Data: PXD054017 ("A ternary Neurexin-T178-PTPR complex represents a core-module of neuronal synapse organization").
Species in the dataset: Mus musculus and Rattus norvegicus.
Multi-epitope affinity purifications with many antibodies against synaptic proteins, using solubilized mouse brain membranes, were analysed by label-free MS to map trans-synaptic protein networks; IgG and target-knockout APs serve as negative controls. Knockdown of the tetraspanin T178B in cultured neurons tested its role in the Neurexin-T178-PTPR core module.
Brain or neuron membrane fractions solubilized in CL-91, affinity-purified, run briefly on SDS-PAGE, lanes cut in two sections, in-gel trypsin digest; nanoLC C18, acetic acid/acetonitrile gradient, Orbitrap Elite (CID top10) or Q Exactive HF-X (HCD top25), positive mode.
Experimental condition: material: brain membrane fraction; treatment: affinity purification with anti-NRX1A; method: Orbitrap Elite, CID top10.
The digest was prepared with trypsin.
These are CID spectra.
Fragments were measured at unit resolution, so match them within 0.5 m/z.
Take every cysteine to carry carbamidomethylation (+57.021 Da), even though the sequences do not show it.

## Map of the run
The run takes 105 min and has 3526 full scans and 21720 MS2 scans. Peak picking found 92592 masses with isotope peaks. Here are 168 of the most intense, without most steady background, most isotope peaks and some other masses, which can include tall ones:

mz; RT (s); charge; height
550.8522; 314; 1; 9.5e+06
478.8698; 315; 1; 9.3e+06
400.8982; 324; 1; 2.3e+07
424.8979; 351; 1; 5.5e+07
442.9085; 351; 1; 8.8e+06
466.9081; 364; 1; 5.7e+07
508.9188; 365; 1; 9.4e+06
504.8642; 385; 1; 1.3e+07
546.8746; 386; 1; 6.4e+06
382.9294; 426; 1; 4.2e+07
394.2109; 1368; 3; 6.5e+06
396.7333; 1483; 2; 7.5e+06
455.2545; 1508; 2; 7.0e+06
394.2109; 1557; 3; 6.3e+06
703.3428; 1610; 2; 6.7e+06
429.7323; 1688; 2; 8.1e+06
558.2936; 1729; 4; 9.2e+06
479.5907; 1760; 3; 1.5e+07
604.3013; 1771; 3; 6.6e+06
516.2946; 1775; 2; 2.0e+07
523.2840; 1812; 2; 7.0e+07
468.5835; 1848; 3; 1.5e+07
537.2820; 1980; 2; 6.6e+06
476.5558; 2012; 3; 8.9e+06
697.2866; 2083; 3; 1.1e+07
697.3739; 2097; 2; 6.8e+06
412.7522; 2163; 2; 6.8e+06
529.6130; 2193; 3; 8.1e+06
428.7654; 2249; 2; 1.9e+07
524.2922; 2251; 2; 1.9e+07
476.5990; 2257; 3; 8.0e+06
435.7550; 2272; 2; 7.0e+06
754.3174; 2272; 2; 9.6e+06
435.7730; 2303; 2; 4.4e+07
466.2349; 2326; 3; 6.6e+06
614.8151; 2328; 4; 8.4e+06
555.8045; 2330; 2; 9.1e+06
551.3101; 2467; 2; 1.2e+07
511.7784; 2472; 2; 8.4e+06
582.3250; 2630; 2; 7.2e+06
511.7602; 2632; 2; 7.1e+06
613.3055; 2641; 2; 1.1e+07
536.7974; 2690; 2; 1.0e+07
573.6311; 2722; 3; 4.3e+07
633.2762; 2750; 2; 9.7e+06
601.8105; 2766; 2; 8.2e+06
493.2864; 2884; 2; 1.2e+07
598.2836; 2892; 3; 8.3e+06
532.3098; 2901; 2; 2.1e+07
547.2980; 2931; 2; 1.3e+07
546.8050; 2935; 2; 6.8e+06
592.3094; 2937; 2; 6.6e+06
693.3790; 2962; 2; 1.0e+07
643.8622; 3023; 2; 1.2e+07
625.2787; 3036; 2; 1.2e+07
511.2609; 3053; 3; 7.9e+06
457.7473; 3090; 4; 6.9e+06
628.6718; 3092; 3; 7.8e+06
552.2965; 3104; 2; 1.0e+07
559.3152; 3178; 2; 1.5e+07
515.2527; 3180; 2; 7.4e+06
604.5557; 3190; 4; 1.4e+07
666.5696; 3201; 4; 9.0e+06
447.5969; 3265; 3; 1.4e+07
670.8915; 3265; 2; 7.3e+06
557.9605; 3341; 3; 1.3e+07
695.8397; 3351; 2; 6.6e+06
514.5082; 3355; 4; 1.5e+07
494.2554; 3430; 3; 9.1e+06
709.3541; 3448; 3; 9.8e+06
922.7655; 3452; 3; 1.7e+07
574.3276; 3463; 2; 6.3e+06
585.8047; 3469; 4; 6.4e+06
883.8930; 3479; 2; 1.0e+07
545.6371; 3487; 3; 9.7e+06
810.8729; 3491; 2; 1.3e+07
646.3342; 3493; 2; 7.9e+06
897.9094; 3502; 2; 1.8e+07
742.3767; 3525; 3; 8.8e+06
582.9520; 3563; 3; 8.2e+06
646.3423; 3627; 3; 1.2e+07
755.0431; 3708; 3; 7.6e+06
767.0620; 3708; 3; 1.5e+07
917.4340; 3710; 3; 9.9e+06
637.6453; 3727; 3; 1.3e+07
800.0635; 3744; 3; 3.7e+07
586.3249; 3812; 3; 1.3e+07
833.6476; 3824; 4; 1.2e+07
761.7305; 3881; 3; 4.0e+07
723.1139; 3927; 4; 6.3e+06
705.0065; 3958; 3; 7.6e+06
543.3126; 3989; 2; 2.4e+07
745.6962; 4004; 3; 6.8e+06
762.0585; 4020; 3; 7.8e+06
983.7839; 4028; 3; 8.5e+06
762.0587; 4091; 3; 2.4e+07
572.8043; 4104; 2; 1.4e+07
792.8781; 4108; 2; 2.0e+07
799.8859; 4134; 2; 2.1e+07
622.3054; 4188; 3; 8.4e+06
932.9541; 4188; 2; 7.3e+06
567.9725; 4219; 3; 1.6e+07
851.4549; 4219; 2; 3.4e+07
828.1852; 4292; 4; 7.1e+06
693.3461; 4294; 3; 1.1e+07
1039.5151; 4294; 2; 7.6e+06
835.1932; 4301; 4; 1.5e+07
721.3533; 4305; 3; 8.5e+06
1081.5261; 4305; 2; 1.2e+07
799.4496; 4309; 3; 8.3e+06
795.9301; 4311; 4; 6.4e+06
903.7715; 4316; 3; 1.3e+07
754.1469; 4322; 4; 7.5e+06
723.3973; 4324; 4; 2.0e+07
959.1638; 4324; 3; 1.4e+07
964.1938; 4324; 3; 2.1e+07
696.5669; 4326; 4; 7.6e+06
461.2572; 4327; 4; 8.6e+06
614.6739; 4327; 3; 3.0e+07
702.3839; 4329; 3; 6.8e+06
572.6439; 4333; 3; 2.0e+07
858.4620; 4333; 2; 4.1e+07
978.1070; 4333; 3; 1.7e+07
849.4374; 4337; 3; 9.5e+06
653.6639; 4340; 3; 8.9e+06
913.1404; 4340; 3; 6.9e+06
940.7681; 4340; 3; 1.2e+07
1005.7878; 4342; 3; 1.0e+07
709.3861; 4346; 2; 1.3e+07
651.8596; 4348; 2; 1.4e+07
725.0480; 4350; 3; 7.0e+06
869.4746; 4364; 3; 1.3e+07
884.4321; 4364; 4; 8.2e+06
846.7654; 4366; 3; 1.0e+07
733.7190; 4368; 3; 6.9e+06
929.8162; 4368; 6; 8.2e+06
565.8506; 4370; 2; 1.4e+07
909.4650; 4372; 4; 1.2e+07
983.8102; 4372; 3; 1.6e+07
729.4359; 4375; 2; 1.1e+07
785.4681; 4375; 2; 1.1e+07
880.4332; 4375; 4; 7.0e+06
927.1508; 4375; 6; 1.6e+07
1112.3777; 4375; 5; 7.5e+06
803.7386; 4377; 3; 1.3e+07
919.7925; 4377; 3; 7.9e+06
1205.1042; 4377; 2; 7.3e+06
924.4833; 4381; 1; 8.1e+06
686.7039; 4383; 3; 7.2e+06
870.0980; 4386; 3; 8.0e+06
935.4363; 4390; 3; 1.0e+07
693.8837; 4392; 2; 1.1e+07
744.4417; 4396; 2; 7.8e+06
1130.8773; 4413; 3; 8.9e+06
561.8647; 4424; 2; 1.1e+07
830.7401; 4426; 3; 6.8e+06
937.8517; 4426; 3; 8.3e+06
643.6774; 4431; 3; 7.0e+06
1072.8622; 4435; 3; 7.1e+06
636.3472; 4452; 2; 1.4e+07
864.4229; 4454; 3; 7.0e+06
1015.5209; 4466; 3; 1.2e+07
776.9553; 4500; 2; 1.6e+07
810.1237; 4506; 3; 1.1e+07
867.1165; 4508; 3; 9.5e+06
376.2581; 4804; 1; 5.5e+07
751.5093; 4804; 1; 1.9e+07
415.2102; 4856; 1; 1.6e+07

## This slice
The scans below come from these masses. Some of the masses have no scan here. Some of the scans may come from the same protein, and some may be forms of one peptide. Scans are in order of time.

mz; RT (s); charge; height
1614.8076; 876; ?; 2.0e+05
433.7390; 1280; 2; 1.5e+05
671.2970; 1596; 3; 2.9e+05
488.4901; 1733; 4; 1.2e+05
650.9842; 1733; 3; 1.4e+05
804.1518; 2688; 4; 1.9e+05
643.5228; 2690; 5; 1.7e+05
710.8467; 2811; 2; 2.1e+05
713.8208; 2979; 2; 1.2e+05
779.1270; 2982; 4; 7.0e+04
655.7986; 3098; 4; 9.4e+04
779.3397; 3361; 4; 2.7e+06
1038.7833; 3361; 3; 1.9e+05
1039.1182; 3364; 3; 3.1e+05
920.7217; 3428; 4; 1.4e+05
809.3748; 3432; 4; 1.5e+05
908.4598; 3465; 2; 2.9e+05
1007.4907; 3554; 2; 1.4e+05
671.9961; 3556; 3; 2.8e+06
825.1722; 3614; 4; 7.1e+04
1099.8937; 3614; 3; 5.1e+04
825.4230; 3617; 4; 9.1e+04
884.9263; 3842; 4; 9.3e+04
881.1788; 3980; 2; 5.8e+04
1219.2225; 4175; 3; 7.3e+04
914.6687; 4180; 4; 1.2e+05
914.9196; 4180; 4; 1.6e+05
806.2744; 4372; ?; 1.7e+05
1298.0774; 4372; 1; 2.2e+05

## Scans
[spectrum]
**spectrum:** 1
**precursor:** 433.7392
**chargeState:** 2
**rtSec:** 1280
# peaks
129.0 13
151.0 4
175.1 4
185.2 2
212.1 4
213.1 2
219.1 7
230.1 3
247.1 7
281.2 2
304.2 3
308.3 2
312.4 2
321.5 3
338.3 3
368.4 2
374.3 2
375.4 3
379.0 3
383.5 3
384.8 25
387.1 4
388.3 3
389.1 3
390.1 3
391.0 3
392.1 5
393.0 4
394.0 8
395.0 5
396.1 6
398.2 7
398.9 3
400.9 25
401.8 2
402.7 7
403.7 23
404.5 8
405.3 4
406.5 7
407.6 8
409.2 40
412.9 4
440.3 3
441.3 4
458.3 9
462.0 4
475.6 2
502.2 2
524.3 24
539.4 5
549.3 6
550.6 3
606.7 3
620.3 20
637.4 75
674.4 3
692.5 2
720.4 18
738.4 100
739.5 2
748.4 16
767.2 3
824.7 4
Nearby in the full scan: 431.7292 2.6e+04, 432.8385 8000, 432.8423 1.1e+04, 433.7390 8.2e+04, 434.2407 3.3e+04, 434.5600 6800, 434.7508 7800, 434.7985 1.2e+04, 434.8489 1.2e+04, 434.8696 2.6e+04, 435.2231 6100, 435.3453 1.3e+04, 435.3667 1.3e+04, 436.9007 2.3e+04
Fragment assignments: y1 = 175.1 | b2 = 230.1 | y2 = 338.3 | y3 = 409.2 | b4-H2O = 440.3 | b4-NH3 = 441.3 | b4 = 458.3 | y4 = 524.3 | y5-NH3 = 620.3 | y5 = 637.4 | b6-H2O = 674.4 | b6 = 692.5 | y6-H2O = 720.4 | y6 = 738.4 | y6+i = 739.5
Likeliest peptide: KTLDAYR
Assignment confidence: very strong, 99%
Protein: Plakophilin-4 (Pkp4, Q68FH0)

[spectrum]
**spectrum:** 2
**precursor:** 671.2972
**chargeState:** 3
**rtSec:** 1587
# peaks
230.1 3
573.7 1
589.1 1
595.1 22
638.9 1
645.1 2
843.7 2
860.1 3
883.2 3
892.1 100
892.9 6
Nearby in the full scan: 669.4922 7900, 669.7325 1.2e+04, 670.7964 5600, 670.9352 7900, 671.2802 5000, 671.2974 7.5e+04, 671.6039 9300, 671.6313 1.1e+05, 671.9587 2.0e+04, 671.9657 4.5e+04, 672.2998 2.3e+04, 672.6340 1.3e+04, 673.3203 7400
Fragment assignments: b2 = 230.1 | y15^3 = 595.1 | y14^2 = 843.7 | y15^2 = 892.1
Likeliest peptide: TQPPM[Oxidation]QYYNSQGDTTHK
Assignment confidence: weak, 60%
Protein: Plakophilin-4 (Pkp4, Q68FH0), if the peptide is right

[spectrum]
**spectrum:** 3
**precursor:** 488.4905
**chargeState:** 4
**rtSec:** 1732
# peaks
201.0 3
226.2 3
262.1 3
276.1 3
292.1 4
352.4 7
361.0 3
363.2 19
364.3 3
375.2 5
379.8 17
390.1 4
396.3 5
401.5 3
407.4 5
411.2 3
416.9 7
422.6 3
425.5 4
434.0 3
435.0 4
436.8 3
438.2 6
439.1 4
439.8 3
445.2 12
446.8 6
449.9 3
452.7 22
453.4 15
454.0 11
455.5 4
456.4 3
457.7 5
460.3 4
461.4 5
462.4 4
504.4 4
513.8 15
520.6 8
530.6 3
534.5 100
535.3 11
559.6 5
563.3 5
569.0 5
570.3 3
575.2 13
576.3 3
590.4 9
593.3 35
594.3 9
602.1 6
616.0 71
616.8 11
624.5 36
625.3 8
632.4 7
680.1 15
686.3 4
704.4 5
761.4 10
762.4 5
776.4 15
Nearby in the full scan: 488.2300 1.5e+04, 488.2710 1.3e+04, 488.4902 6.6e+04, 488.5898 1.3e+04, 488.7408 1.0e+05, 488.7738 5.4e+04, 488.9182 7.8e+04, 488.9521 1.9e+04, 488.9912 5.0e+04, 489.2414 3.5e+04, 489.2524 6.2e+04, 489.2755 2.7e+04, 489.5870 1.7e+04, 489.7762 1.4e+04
Fragment assignments: y2 = 276.1 | y3 = 363.2 | y3+i = 364.3 | b7^2 = 452.7 | b8^2 = 534.5 | y5-H2O = 575.2 | y5 = 593.3 | y5+i = 594.3 | b9^2 = 616.0 | b10^2 = 680.1
Likeliest peptide: RLQHQQLYYQDDSTR
Assignment confidence: very strong, 99%
Protein: Plakophilin-4 (Pkp4, Q68FH0)

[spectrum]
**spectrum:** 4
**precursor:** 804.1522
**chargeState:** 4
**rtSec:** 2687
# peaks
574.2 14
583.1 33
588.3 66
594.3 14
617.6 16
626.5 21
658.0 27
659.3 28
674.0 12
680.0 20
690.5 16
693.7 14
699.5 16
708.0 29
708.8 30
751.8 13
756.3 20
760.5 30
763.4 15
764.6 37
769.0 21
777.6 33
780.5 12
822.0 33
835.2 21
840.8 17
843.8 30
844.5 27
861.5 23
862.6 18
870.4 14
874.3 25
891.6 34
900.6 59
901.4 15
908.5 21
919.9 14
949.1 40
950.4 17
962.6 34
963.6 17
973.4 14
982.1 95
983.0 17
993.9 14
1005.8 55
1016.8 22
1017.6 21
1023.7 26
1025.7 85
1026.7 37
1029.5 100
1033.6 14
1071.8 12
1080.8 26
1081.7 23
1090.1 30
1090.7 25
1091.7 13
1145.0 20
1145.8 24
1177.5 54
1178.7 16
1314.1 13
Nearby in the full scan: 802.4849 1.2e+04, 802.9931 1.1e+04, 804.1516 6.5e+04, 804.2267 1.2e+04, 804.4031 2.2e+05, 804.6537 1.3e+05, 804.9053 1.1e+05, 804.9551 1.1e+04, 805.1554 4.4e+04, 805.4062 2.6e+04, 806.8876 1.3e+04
Fragment assignments: b10^2 = 583.1 | y6 = 588.3 | b6 = 594.3 | b11^2 = 626.5 | y14^2 = 658.0 | y7 = 659.3 | b12^2 = 708.0 | b19^3 = 708.8 | y8 = 760.5 | b13^2 = 764.6 | b7 = 780.5 | b14^2 = 822.0 | y18^2 = 843.8 | y9 = 861.5 | y25^3 = 874.3 | y19^2 = 900.6 | b8 or b26^3 = 908.5 | y26^3 = 919.9 | y27^3 = 949.1 | b17^2 = 950.4 | y10 = 962.6 | y10+i = 963.6 | y20^2 = 982.1 | y29^3 = 1005.8 | y21^2 = 1025.7 | y30^3 = 1029.5 | y11 = 1033.6 | y13 = 1177.5 | y13+i = 1178.7
Likeliest peptide: KAAVSHWQQQSYLDSGIHSGATTTAPSLSGK
Assignment confidence: very strong, 99%
Protein: Catenin beta-1 (Ctnnb1, Q02248)

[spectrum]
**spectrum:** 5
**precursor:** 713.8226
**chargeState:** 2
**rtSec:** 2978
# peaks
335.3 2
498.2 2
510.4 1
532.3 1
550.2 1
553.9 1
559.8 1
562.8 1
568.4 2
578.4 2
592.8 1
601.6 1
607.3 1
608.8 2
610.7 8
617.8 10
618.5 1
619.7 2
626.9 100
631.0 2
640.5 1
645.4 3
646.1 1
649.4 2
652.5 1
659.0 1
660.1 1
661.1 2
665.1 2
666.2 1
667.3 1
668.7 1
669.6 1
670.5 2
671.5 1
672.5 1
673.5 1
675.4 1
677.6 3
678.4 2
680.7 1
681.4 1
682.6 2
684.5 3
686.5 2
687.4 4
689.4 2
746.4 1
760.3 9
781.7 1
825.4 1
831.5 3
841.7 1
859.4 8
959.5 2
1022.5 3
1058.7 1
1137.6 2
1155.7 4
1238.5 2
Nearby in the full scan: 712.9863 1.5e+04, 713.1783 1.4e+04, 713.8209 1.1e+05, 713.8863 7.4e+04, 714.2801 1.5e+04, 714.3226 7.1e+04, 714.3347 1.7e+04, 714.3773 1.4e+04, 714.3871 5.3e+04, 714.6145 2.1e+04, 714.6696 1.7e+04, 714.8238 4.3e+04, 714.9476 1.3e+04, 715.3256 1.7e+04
Fragment assignments: y10-H2O^2 = 610.7 | y10^2 = 619.7 | y5 = 645.4 | y11^2 = 670.5 | y6 = 760.3 | y7 = 859.4 | y8 = 1022.5 | y10 = 1238.5
Likeliest peptide: STTN[Deamidated]YVDFYSTK
Assignment confidence: very strong, 98%
Protein: Plakophilin-4 (Pkp4, Q68FH0)

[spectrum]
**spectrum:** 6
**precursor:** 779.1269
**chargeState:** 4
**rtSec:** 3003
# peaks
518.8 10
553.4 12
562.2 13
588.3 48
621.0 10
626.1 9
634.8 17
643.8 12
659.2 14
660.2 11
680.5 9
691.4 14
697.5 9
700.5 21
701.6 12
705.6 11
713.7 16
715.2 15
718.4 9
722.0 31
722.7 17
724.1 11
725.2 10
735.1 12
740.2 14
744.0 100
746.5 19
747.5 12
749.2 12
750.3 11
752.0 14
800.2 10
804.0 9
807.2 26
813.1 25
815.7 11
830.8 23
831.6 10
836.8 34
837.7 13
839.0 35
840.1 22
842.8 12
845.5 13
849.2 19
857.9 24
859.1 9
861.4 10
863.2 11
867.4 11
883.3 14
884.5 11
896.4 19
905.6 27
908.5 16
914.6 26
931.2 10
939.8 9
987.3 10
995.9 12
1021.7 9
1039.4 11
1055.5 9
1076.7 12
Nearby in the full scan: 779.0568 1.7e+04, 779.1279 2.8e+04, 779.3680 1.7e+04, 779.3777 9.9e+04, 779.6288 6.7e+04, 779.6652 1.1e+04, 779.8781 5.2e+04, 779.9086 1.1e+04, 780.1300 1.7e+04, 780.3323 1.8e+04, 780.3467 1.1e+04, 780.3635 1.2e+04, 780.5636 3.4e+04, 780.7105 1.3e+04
Fragment assignments: y6 = 588.3 | y18^2 = 857.9 | y9 = 861.4 | b8 = 908.5 | y19^2 = 914.6 | b20^2 = 1076.7
Likeliest peptide: AAVSHWQQQSYLDS[Formyl]GIHSGATTTAPSLSGK
Assignment confidence: very weak, 20%
Next best: AAVSHWQQQSYLDSGIHS[Formyl]GATTTAPSLSGK [very weak, 15%]
The peaks do not settle the modification site.
Protein: Catenin beta-1 (Ctnnb1, Q02248), if the peptide is right

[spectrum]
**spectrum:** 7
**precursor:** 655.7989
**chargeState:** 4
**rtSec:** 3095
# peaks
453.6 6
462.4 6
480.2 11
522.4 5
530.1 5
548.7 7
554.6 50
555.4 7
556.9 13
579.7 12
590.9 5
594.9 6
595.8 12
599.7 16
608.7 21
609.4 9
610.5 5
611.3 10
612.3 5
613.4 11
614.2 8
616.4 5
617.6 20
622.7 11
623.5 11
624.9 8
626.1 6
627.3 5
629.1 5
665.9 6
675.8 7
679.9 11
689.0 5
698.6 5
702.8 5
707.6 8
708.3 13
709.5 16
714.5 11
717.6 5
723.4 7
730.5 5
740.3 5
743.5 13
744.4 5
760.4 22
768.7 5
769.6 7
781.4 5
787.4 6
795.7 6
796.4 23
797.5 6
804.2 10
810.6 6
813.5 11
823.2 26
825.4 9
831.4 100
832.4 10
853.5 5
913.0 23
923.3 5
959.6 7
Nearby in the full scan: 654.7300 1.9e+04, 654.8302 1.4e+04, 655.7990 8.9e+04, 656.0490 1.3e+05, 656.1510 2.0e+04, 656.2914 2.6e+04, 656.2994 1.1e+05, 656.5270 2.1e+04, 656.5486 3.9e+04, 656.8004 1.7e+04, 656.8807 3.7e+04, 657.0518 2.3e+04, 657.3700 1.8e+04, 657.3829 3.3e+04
Fragment assignments: y4 = 480.2 | b14^3 = 554.6 | b9^2 = 595.8 | b11^2 = 679.9 | y6 = 709.5 | b12-H2O^2 or b18^3 = 714.5 | y7 = 796.4 | y7+i = 797.5 | b14^2 = 831.4 | b15^2 = 913.0 | y8 = 959.6
Likeliest peptide: PYCDDRVHFPASTDYSTQYGLK
Assignment confidence: very strong, 99%
Protein: Plakophilin-4 (Pkp4, Q68FH0)

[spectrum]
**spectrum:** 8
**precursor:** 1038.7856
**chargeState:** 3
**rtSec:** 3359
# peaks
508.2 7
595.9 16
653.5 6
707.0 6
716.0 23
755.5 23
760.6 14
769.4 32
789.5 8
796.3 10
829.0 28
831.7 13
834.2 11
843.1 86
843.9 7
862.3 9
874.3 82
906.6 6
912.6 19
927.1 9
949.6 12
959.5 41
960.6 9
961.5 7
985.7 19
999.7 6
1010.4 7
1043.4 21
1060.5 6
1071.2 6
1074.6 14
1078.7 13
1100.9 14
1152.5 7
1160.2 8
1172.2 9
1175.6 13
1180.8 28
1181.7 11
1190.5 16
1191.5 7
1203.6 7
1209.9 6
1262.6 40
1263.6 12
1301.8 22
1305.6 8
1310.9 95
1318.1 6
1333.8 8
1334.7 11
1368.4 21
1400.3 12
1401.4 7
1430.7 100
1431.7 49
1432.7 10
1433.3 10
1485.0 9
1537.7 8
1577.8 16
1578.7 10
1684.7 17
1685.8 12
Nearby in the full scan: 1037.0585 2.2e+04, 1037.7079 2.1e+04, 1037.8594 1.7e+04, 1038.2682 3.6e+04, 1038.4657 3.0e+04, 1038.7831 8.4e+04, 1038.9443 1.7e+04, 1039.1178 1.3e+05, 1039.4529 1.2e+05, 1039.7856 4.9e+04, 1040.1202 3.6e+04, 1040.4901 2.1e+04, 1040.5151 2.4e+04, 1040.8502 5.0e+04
Against scan 7, the neutral mass is about 494.17 Da heavier. Recurring here: that scan's y8. Shifted by that mass, divided by the ion's charge: that scan's b9^2 to 843.1 (b13^2 here), b11^2 to 927.1 (b15^2 here), b14^2 to 1078.7 (b18^2 here), b15^2 to 1160.2 (b19^2 here).
Fragment assignments: y13-H2O^2 = 707.0 | y13^2 = 716.0 | b12^2 = 769.4 | y14^2 = 789.5 | b13^2 = 843.1 | y22^3 = 874.3 | y23^3 = 912.6 | b15^2 = 927.1 | y8 = 959.5 | y8+i = 960.6 | y17^2 = 985.7 | y18^2 = 1043.4 | y9 = 1074.6 | b18^2 = 1078.7 | y19^2 = 1100.9 | b19^2 = 1160.2 | y10 = 1175.6 | y20^2 = 1180.8 | b20^2 = 1203.6 | y11 = 1262.6 | y11+i = 1263.6 | y22-H2O^2 = 1301.8 | y22^2 = 1310.9 | b22^2 = 1318.1 | y12 = 1333.8 | y23^2 = 1368.4 | y13 = 1430.7 | y13+i = 1431.7 | b25^2 = 1485.0 | b12 = 1537.7 | y14 = 1577.8 | y14+i = 1578.7 | b13 = 1684.7 | b13+i = 1685.8
Likeliest peptide: SYEDPYCDDRVHFPASTDYSTQYGLK
Assignment confidence: very strong, 99%
Protein: Plakophilin-4 (Pkp4, Q68FH0)

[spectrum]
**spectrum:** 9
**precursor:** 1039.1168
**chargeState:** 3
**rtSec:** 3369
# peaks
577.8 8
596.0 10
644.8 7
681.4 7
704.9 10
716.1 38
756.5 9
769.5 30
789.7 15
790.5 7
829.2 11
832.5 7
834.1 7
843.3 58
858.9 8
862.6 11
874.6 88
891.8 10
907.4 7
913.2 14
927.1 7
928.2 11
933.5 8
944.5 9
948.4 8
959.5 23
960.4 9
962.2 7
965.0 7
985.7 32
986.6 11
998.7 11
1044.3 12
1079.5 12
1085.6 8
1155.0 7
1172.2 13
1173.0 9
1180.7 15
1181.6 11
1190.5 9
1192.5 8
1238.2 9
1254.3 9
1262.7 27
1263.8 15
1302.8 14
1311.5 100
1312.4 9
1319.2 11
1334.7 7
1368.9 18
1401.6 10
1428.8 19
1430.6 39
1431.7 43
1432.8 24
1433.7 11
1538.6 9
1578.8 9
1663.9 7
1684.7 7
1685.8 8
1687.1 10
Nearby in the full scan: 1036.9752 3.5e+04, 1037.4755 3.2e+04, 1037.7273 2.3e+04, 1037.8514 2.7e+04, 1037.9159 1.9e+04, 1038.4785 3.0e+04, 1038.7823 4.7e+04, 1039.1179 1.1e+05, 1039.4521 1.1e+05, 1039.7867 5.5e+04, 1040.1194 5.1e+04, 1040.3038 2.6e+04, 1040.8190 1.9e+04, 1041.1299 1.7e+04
Fragment assignments: y13^2 = 716.1 | b12^2 = 769.5 | y14^2 = 789.7 | b13-H2O^2 = 834.1 | b13^2 = 843.3 | y15^2 = 858.9 | y22^3 = 874.6 | b14^2 = 891.8 | b15^2 = 927.1 | y17^2 = 985.7 | y20-H2O^2 = 1172.2 | b21^2 = 1254.3 | y21^2 = 1262.7 | y22^2 = 1311.5 | y12 = 1334.7 | y23^2 = 1368.9 | b24^2 = 1428.8 | y13 = 1431.7 | y13+i = 1432.8 | y14 = 1578.8 | b13 = 1684.7 | b13+i = 1685.8
Likeliest peptide: SYEDPYCDDRVHFPASTDYSTQ[Deamidated]YGLK
Assignment confidence: weak, 45%
Next best: SYEDPYCDDRVHFPASTDYSTQYGLK picked at isotope +1 [very weak, 15%]; SYEDPYCDDR[Deamidated]VHFPASTDYSTQYGLK [very weak, 10%]
Protein: Plakophilin-4 (Pkp4, Q68FH0), if the peptide is right

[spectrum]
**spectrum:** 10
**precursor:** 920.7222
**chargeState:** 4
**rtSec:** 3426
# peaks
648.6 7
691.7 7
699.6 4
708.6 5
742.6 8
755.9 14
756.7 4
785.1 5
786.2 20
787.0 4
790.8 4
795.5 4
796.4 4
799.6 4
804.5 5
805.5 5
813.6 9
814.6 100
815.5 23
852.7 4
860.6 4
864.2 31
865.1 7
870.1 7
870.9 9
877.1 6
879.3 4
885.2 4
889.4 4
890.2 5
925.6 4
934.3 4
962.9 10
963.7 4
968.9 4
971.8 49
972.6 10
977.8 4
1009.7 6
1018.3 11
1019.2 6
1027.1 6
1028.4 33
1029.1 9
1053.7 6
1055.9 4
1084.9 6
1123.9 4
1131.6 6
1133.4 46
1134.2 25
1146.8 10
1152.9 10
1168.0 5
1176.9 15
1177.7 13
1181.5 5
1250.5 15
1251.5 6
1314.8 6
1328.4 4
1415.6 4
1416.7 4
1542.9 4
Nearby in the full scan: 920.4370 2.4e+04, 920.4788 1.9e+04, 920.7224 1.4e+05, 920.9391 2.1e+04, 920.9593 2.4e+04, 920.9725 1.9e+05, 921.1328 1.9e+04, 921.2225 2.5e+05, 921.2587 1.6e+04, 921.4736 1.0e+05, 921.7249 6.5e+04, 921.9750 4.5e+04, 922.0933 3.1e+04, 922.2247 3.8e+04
Fragment assignments: y14^2 = 742.6 | y22^3 = 755.9 | y15^2 = 786.2 | b15^2 = 813.6 | y16^2 = 814.6 | y17^2 = 864.2 | y19-H2O^2 or y19-NH3^2 = 962.9 | y19^2 = 971.8 | b19-H2O^2 or b19-NH3^2 = 1018.3 | b19^2 = 1027.1 | y20^2 = 1028.4 | y22^2 = 1133.4 | y33-H2O^3 = 1146.8 | y33^3 = 1152.9 | y23^2 = 1176.9 | b11 = 1181.5 | y24^2 = 1250.5 | b13 = 1415.6 | b13+i = 1416.7
Likeliest peptide: SHPSLSTTNQQM[Oxidation]SPIIQSVGSTSSSPALLGIREPR
Assignment confidence: strong, 90%
Protein: Plakophilin-4 (Pkp4, Q68FH0)

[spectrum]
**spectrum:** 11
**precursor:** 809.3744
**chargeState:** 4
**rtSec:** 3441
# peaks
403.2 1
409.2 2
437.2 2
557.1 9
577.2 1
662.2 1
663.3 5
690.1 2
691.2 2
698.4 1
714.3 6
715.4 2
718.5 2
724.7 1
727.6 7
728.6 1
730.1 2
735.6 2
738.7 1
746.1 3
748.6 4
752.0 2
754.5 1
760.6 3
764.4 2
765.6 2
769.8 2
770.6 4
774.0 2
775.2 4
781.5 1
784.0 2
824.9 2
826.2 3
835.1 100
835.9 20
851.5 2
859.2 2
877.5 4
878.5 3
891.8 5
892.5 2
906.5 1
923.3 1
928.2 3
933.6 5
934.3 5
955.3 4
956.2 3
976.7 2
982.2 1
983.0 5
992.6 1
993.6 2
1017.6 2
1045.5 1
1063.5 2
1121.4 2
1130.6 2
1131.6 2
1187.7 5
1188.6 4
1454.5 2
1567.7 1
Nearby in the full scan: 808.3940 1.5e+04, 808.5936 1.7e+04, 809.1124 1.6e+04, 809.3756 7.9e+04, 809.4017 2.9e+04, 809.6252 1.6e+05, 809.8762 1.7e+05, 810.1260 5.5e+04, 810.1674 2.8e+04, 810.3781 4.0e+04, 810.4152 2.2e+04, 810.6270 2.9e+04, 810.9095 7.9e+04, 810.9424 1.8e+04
Fragment assignments: b4 = 437.2 | y15^3 = 557.1 | b6 = 663.3 | y6 = 714.3 | y6+i = 715.4 | y20^3 = 748.6 | b7 = 764.4 | y15^2 = 835.1 | b8 = 877.5 | y16^2 = 891.8 | y25^3 = 933.6 | y9 = 993.6
Likeliest peptide: AAM[Oxidation]FPETLDEGM[Oxidation]QIPSTQFDAAHPTNVQR
Assignment confidence: strong, 90%
Protein: Catenin beta-1 (Ctnnb1, Q02248)

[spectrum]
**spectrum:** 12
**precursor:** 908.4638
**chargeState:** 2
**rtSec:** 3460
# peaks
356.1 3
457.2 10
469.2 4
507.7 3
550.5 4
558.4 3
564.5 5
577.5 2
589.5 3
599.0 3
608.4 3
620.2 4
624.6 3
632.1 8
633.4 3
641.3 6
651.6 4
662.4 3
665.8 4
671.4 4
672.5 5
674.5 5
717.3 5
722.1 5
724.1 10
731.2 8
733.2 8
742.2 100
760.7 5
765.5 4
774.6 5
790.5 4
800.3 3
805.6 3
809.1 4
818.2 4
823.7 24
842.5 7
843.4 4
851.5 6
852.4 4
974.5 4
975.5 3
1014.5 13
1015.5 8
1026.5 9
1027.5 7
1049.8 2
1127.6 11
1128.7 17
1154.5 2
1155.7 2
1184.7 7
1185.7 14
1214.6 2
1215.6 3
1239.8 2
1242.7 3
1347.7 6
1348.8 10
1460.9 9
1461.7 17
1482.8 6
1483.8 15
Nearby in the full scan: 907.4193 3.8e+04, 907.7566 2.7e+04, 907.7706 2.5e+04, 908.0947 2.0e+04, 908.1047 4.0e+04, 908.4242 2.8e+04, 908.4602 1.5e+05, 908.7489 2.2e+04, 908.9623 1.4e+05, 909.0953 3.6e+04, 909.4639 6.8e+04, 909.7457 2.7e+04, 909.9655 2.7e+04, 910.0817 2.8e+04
Fragment assignments: y3 = 356.1 | y4 = 469.2 | b7 = 662.4 | b14^2 = 731.2 | y14^2 = 742.2 | b8 = 790.5 | y15^2 = 823.7 | y7 = 842.5 | y7+i = 843.4 | b10 = 974.5 | b10+i = 975.5 | y9 = 1026.5 | y9+i = 1027.5 | y10 = 1154.5 | b12 = 1184.7 | b13 = 1347.7 | b14 = 1460.9 | y14 = 1482.8
Likeliest peptide: GLYPGSSKPSPIYISSY
Assignment confidence: very strong, 99%
Protein: Plakophilin-4 (Pkp4, Q68FH0)

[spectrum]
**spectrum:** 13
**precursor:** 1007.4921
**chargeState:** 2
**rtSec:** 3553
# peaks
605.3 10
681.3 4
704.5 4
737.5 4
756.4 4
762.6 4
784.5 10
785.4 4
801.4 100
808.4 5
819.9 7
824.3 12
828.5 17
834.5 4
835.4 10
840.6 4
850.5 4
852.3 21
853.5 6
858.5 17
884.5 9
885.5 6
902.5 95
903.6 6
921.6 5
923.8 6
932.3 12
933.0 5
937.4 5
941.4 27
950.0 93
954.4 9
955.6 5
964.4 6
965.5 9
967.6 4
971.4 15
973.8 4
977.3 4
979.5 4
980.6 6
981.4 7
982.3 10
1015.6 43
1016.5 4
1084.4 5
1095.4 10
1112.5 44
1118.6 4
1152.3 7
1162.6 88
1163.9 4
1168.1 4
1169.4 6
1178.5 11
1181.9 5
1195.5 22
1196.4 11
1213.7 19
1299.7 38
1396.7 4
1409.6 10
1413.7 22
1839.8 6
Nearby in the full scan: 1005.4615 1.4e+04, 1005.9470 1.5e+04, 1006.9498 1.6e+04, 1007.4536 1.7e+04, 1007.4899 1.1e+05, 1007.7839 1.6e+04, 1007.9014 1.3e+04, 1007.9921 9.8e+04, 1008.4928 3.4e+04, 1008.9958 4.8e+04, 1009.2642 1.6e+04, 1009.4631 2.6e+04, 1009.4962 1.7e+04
Fragment assignments: y5 = 605.3 | y6 = 704.5 | y7 = 801.4 | a7 = 824.3 | y14^2 = 828.5 | b7-H2O = 834.5 | b7-NH3 = 835.4 | b7 = 852.3 | b7+i = 853.5 | y8-H2O = 884.5 | y8 = 902.5 | y8+i = 903.6 | y15^2 = 921.6 | y16^2 = 950.0 | a8 = 971.4 | b8-H2O = 981.4 | b8-NH3 = 982.3 | y9 = 1015.6 | y9+i = 1016.5 | a9 = 1084.4 | b9-NH3 = 1095.4 | b9 = 1112.5 | y10 = 1162.6 | b10-H2O = 1195.5 | b10-H2O+i = 1196.4 | b10 = 1213.7 | y11 = 1299.7 | y12-NH3 = 1396.7 | b12 = 1409.6 | y12 = 1413.7 | b16 = 1839.8
Likeliest peptide: DGWNQNHFITPVSTLER
Assignment confidence: very strong, 99%
Protein: Plakophilin-4 (Pkp4, Q68FH0)

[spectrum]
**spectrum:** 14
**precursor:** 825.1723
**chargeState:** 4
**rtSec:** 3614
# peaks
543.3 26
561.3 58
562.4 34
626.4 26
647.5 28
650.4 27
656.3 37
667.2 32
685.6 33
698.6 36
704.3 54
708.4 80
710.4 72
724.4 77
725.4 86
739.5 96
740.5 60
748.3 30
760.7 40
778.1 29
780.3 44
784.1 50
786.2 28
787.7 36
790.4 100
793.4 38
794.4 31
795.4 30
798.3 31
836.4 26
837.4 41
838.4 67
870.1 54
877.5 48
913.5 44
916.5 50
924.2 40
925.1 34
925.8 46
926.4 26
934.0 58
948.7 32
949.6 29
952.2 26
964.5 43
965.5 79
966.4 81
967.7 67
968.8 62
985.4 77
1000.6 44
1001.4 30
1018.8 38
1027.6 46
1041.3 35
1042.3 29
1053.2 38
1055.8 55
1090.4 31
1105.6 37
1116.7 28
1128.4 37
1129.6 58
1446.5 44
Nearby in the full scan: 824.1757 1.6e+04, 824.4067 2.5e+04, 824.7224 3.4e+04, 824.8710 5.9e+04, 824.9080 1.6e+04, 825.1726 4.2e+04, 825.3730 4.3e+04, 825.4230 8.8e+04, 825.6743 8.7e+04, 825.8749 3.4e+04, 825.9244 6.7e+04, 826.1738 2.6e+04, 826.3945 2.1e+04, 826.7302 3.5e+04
Fragment assignments: b13^2 = 708.4 | b7 = 710.4 | y7 = 739.5 | y17^2 = 837.4 | b16^2 = 870.1 | y9 = 913.5 | b17^2 = 934.0 | y20^2 = 985.4 | y10 = 1000.6 | b20^2 = 1055.8
Likeliest peptide: SHPSLSTTNQQM[Oxidation]SPIIQSVGSTSSSPALLGIR
Assignment confidence: strong, 90%
Protein: Plakophilin-4 (Pkp4, Q68FH0)

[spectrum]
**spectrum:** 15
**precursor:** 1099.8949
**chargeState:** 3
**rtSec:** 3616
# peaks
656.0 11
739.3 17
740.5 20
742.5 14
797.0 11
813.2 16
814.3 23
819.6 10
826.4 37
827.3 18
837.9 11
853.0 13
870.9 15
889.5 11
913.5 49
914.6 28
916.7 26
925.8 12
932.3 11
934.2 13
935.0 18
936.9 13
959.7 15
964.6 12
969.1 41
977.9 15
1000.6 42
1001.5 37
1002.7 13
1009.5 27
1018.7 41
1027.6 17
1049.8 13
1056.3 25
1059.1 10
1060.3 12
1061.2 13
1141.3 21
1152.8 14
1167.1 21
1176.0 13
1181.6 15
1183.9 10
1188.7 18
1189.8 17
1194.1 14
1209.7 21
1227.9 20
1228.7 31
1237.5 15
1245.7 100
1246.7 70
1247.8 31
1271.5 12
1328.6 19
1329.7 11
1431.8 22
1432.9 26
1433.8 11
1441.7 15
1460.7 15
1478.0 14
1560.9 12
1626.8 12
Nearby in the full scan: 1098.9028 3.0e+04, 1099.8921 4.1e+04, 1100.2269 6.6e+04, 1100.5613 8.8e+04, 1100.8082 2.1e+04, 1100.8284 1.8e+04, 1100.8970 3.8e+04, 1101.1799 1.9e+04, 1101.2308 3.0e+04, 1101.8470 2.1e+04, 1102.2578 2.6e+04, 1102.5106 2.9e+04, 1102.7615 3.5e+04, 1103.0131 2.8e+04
Same neutral mass as scan 14, in a different charge state and at about the same time. Shared peaks include that scan's b17^2, y7, y9 and y10.
Fragment assignments: y7 = 739.3 | y8 = 826.4 | y8+i = 827.3 | y9 = 913.5 | y9+i = 914.6 | b17^2 = 934.2 | y10 = 1000.6 | y21^2 = 1059.1 | b11 = 1181.6 | y12 = 1188.7 | y12+i = 1189.8 | y13-NH3 = 1228.7 | y13 = 1245.7 | y13+i = 1246.7 | b12 or b26^2 = 1328.6 | y15 = 1431.8
Likeliest peptide: SHPSLSTTNQQM[Oxidation]SPIIQSVGSTSSSPALLGIR
Assignment confidence: strong, 90%
Protein: Plakophilin-4 (Pkp4, Q68FH0)

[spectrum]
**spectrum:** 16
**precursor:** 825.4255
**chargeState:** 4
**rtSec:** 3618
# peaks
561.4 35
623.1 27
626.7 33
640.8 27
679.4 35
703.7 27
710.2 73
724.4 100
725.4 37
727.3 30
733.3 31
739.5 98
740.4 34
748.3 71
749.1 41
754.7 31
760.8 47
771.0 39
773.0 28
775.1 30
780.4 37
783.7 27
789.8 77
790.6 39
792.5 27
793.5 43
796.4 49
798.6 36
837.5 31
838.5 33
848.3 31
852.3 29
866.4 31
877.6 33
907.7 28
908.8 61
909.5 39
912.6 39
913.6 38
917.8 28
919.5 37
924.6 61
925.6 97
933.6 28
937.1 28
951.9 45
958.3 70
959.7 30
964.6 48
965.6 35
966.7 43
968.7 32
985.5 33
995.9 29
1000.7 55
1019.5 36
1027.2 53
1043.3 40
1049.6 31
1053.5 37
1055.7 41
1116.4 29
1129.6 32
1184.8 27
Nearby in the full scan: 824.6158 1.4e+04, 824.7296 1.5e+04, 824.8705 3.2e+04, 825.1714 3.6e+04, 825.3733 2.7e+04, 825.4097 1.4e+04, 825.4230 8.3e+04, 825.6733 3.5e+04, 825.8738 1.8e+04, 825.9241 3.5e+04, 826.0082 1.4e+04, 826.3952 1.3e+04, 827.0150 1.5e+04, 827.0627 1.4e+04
Fragment assignments: y7 = 739.5 | y7+i = 740.4 | y16^2 = 780.4 | b9 = 925.6 | y20^2 = 985.5 | y10 = 1000.7 | b19^2 = 1027.2 | b10 = 1053.5 | b20^2 = 1055.7
Likeliest peptide: SHPSLSTTNQQM[Oxidation]SPIIQSVGSTSSSPALLGIR picked at isotope +1
Assignment confidence: strong, 90%
Protein: Plakophilin-4 (Pkp4, Q68FH0)

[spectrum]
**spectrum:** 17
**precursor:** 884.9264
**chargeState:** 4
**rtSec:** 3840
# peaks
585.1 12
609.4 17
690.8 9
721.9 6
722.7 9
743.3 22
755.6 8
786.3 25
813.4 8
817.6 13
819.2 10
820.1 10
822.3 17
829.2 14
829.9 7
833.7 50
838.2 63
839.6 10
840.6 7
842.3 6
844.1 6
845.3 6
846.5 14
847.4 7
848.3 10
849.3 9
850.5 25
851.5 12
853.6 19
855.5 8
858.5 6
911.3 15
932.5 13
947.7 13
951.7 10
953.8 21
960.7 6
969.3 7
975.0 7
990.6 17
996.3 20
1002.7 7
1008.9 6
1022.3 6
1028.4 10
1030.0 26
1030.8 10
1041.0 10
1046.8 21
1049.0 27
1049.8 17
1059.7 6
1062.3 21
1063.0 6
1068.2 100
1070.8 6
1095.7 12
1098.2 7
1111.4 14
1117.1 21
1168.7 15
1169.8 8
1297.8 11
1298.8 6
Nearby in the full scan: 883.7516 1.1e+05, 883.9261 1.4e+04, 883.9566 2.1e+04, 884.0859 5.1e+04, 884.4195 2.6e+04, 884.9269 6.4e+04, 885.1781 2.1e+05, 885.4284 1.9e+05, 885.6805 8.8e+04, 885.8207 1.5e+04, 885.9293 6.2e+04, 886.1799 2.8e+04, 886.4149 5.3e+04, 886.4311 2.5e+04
Fragment assignments: y11^2 = 585.1 | y5 = 609.4 | y6 = 722.7 | y20^3 = 743.3 | y14^2 = 755.6 | y21^3 = 786.3 | y15^2 = 820.1 | y8 = 850.5 | y8+i = 851.5 | y9 = 951.7 | y25^3 = 953.8 | y29^3 = 1068.2 | y30^3 = 1117.1 | y11 = 1168.7 | y11+i = 1169.8 | y12 = 1297.8 | y12+i = 1298.8
Likeliest peptide: TSM[Oxidation]GGTQQQFVEGVRM[Oxidation]EEIVEGCTGALHILAR
Assignment confidence: very strong, 99%
Protein: Catenin beta-1 (Ctnnb1, Q02248)

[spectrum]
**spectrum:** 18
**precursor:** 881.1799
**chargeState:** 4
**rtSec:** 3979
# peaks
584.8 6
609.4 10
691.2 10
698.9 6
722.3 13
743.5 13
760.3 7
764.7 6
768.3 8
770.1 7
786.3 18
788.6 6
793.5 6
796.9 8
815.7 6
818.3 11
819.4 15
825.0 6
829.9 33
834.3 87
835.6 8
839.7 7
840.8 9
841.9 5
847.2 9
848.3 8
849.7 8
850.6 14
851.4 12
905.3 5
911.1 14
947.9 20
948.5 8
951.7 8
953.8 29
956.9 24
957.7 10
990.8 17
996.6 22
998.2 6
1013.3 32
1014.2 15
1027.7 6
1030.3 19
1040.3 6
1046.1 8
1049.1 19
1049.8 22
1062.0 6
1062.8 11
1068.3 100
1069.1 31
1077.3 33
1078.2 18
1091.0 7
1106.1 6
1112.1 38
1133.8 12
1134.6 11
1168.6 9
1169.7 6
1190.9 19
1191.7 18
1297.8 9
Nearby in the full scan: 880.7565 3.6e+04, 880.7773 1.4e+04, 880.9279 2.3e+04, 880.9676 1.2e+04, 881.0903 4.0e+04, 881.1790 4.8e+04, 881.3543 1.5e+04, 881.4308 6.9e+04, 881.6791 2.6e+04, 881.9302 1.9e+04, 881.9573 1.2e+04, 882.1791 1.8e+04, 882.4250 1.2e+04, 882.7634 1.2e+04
Fragment assignments: y11^2 = 584.8 | y5 = 609.4 | y13^2 = 698.9 | y6 = 722.3 | y7 = 793.5 | y8 = 850.6 | y9 = 951.7 | y29^3 or b19^2 = 1062.8 | y19^2 = 1077.3 | y11 = 1168.6 | y11+i = 1169.7 | y12 = 1297.8
Likeliest peptide: TSM[Oxidation]GGTQQQFVEGVRMEEIVEGCTGALHILAR picked at isotope +1
Assignment confidence: moderate, 75%
Next best: TSMGGTQQQFVEGVRM[Oxidation]EEIVEGCTGALHILAR picked at isotope +1 [very weak, 15%]
The peaks do not settle the modification site.
Protein: Catenin beta-1 (Ctnnb1, Q02248)

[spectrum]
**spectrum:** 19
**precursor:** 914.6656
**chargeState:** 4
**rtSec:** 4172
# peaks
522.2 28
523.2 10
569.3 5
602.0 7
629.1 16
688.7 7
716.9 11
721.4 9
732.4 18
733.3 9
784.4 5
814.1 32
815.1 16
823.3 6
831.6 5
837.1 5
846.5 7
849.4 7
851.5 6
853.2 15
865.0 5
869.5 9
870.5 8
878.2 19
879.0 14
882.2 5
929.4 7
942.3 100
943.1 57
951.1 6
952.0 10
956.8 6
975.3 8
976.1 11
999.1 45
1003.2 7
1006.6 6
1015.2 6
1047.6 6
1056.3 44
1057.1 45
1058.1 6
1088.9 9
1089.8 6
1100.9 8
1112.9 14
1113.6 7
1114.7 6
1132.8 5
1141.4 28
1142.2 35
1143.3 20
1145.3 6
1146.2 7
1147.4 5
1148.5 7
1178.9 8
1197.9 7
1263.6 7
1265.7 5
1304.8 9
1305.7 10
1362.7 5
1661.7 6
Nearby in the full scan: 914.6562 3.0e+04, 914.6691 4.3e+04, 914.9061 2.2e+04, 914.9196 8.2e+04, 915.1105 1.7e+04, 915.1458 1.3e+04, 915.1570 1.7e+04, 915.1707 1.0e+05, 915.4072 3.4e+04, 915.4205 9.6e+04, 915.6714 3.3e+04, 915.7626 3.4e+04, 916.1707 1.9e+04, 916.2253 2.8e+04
Fragment assignments: y4 = 522.2 | y4+i = 523.2 | y10^2 = 629.1 | b13^2 = 716.9 | b6 = 732.4 | b6+i = 733.3 | y14^2 = 814.1 | b7 = 846.5 | y15^2 or b16-H2O^2 = 878.2 | y17^2 = 942.3 | b8 = 975.3 | b19-H2O^2 = 1006.6 | y19^2 = 1056.3 | y20^2 = 1112.9 | y21^2 = 1141.4 | y22^2 = 1197.9
Likeliest peptide: TEPM[Oxidation]AWNETADLGLDIGAQGEALGYRQDDPSYR
Assignment confidence: strong, 90%
Protein: Catenin beta-1 (Ctnnb1, Q02248)

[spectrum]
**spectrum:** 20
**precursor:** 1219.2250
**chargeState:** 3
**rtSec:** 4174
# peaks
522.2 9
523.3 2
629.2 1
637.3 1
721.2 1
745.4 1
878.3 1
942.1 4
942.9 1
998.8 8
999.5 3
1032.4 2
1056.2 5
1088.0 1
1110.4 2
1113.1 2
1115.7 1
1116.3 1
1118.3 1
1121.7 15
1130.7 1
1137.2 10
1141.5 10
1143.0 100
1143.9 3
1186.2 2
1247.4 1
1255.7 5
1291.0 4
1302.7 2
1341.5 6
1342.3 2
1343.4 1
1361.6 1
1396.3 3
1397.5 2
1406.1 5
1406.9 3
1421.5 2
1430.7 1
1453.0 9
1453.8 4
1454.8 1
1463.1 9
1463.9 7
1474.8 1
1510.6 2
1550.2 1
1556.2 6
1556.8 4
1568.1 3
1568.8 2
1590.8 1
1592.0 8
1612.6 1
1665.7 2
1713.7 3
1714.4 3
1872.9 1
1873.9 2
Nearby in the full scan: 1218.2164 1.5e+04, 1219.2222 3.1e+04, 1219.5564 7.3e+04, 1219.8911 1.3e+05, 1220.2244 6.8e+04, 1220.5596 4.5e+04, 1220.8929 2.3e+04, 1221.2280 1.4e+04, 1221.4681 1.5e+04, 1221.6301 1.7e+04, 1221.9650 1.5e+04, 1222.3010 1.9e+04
The same neutral mass as scan 19, at another charge and at about the same time. Shared peaks include scan 19's y4, y17^2, y19^2 and y21^2.
Fragment assignments: y4 = 522.2 | y4+i = 523.3 | y17^2 = 942.1 | y18^2 = 998.8 | y19^2 = 1056.2 | y30^3 = 1110.4 | y21^2 = 1141.5 | y31^3 = 1143.0 | y24^2 = 1291.0 | y25^2 = 1341.5 | y26^2 = 1406.1 | b27^2 = 1453.0 | y27^2 = 1463.1 | y28^2 = 1556.2 | b29^2 = 1568.1 | y31^2 = 1713.7
Likeliest peptide: TEPM[Oxidation]AWNETADLGLDIGAQGEALGYRQDDPSYR
Assignment confidence: very strong, 98%
Protein: Catenin beta-1 (Ctnnb1, Q02248)

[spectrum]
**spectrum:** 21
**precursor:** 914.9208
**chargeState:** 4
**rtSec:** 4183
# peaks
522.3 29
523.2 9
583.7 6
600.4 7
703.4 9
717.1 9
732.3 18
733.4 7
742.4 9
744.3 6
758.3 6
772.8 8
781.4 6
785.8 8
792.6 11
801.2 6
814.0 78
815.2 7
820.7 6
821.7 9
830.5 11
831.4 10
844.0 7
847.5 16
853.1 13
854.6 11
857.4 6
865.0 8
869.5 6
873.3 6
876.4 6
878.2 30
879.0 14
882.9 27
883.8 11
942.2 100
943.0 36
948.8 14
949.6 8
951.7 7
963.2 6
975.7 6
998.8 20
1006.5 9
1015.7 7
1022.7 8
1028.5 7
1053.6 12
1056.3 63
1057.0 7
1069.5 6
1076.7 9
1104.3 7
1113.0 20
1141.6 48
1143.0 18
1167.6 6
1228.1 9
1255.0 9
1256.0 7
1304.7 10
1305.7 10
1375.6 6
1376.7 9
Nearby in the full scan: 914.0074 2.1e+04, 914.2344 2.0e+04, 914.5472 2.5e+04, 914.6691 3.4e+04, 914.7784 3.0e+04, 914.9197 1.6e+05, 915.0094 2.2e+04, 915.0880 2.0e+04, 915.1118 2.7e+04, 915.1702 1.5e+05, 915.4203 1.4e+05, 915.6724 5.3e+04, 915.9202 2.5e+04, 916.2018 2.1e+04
Fragment assignments: y4 = 522.3 | y4+i = 523.2 | y9^2 = 600.4 | b6 = 732.3 | b6+i = 733.4 | y20^3 = 742.4 | y14^2 = 814.0 | y15^2 = 878.2 | y17^2 = 942.2 | b18^2 = 951.7 | y18^2 = 998.8 | b19-H2O^2 = 1006.5 | b19^2 = 1015.7 | y19^2 = 1056.3 | y20^2 = 1113.0 | y23^2 = 1255.0 | b12 = 1375.6
Likeliest peptide: TEPM[Oxidation]AWNETADLGLDIGAQGEALGYRQDDPSYR picked at isotope +1
Assignment confidence: moderate, 65%
Next best: TEPM[Oxidation]AWNETADLGLDIGAQGEALGYRQ[Deamidated]DDPSYR [very weak, 15%]; TEPM[Oxidation]AWNETADLGLDIGAQ[Deamidated]GEALGYRQDDPSYR [very weak, 10%]
The 1 Da shift has two readings: isotope or deamidation.
Protein: Catenin beta-1 (Ctnnb1, Q02248)

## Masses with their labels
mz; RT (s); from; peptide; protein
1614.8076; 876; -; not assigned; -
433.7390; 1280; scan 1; KTLDAYR; Pkp4
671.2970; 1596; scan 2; TQPPM[Oxidation]QYYNSQGDTTHK (uncertain); Pkp4, if the peptide is right
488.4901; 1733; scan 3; RLQHQQLYYQDDSTR; Pkp4
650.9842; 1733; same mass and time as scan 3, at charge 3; RLQHQQLYYQDDSTR; Pkp4
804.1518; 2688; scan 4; KAAVSHWQQQSYLDSGIHSGATTTAPSLSGK; Ctnnb1
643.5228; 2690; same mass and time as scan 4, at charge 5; KAAVSHWQQQSYLDSGIHSGATTTAPSLSGK; Ctnnb1
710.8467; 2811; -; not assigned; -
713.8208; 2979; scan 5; STTN[Deamidated]YVDFYSTK; Pkp4
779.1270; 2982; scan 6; AAVSHWQQQSYLDS[Formyl]GIHSGATTTAPSLSGK (only a guess); Ctnnb1, if the peptide is right
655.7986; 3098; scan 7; PYCDDRVHFPASTDYSTQYGLK; Pkp4
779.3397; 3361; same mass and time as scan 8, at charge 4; SYEDPYCDDRVHFPASTDYSTQYGLK; Pkp4
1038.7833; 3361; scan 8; SYEDPYCDDRVHFPASTDYSTQYGLK; Pkp4
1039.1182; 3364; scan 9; SYEDPYCDDRVHFPASTDYSTQ[Deamidated]YGLK (only a guess); Pkp4, if the peptide is right
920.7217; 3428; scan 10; SHPSLSTTNQQM[Oxidation]SPIIQSVGSTSSSPALLGIREPR; Pkp4
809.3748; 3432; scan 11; AAM[Oxidation]FPETLDEGM[Oxidation]QIPSTQFDAAHPTNVQR; Ctnnb1
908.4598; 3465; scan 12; GLYPGSSKPSPIYISSY; Pkp4
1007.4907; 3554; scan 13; DGWNQNHFITPVSTLER; Pkp4
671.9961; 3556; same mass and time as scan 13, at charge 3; DGWNQNHFITPVSTLER; Pkp4
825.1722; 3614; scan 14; SHPSLSTTNQQM[Oxidation]SPIIQSVGSTSSSPALLGIR; Pkp4
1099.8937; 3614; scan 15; SHPSLSTTNQQM[Oxidation]SPIIQSVGSTSSSPALLGIR; Pkp4
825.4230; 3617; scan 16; SHPSLSTTNQQM[Oxidation]SPIIQSVGSTSSSPALLGIR picked at isotope +1; Pkp4
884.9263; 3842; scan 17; TSM[Oxidation]GGTQQQFVEGVRM[Oxidation]EEIVEGCTGALHILAR; Ctnnb1
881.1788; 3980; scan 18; TSM[Oxidation]GGTQQQFVEGVRMEEIVEGCTGALHILAR picked at isotope +1 (site uncertain); Ctnnb1
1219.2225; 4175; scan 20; TEPM[Oxidation]AWNETADLGLDIGAQGEALGYRQDDPSYR; Ctnnb1
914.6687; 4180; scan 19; TEPM[Oxidation]AWNETADLGLDIGAQGEALGYRQDDPSYR; Ctnnb1
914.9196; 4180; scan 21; TEPM[Oxidation]AWNETADLGLDIGAQGEALGYRQDDPSYR picked at isotope +1 (uncertain); Ctnnb1
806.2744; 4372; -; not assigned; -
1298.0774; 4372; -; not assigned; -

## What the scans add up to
- Scans 1, 3, 5, 7, 8, 10, 12, 13, 14, 15 and 16: 9 peptides of Plakophilin-4 (Pkp4, Q68FH0). These scans cover residues 1003-1019, 1024-1058, 1081-1097, 1107-1128 and 1136-1173 of its 1190 residues. Scans 2 and 9 may belong here too.
- Scans 4, 11, 17, 18, 19, 20 and 21: 4 peptides of Catenin beta-1 (Ctnnb1, Q02248). These scans cover residues 19-49, 96-124, 551-582 and 685-717 of its 781 residues. Scan 6 may belong here too.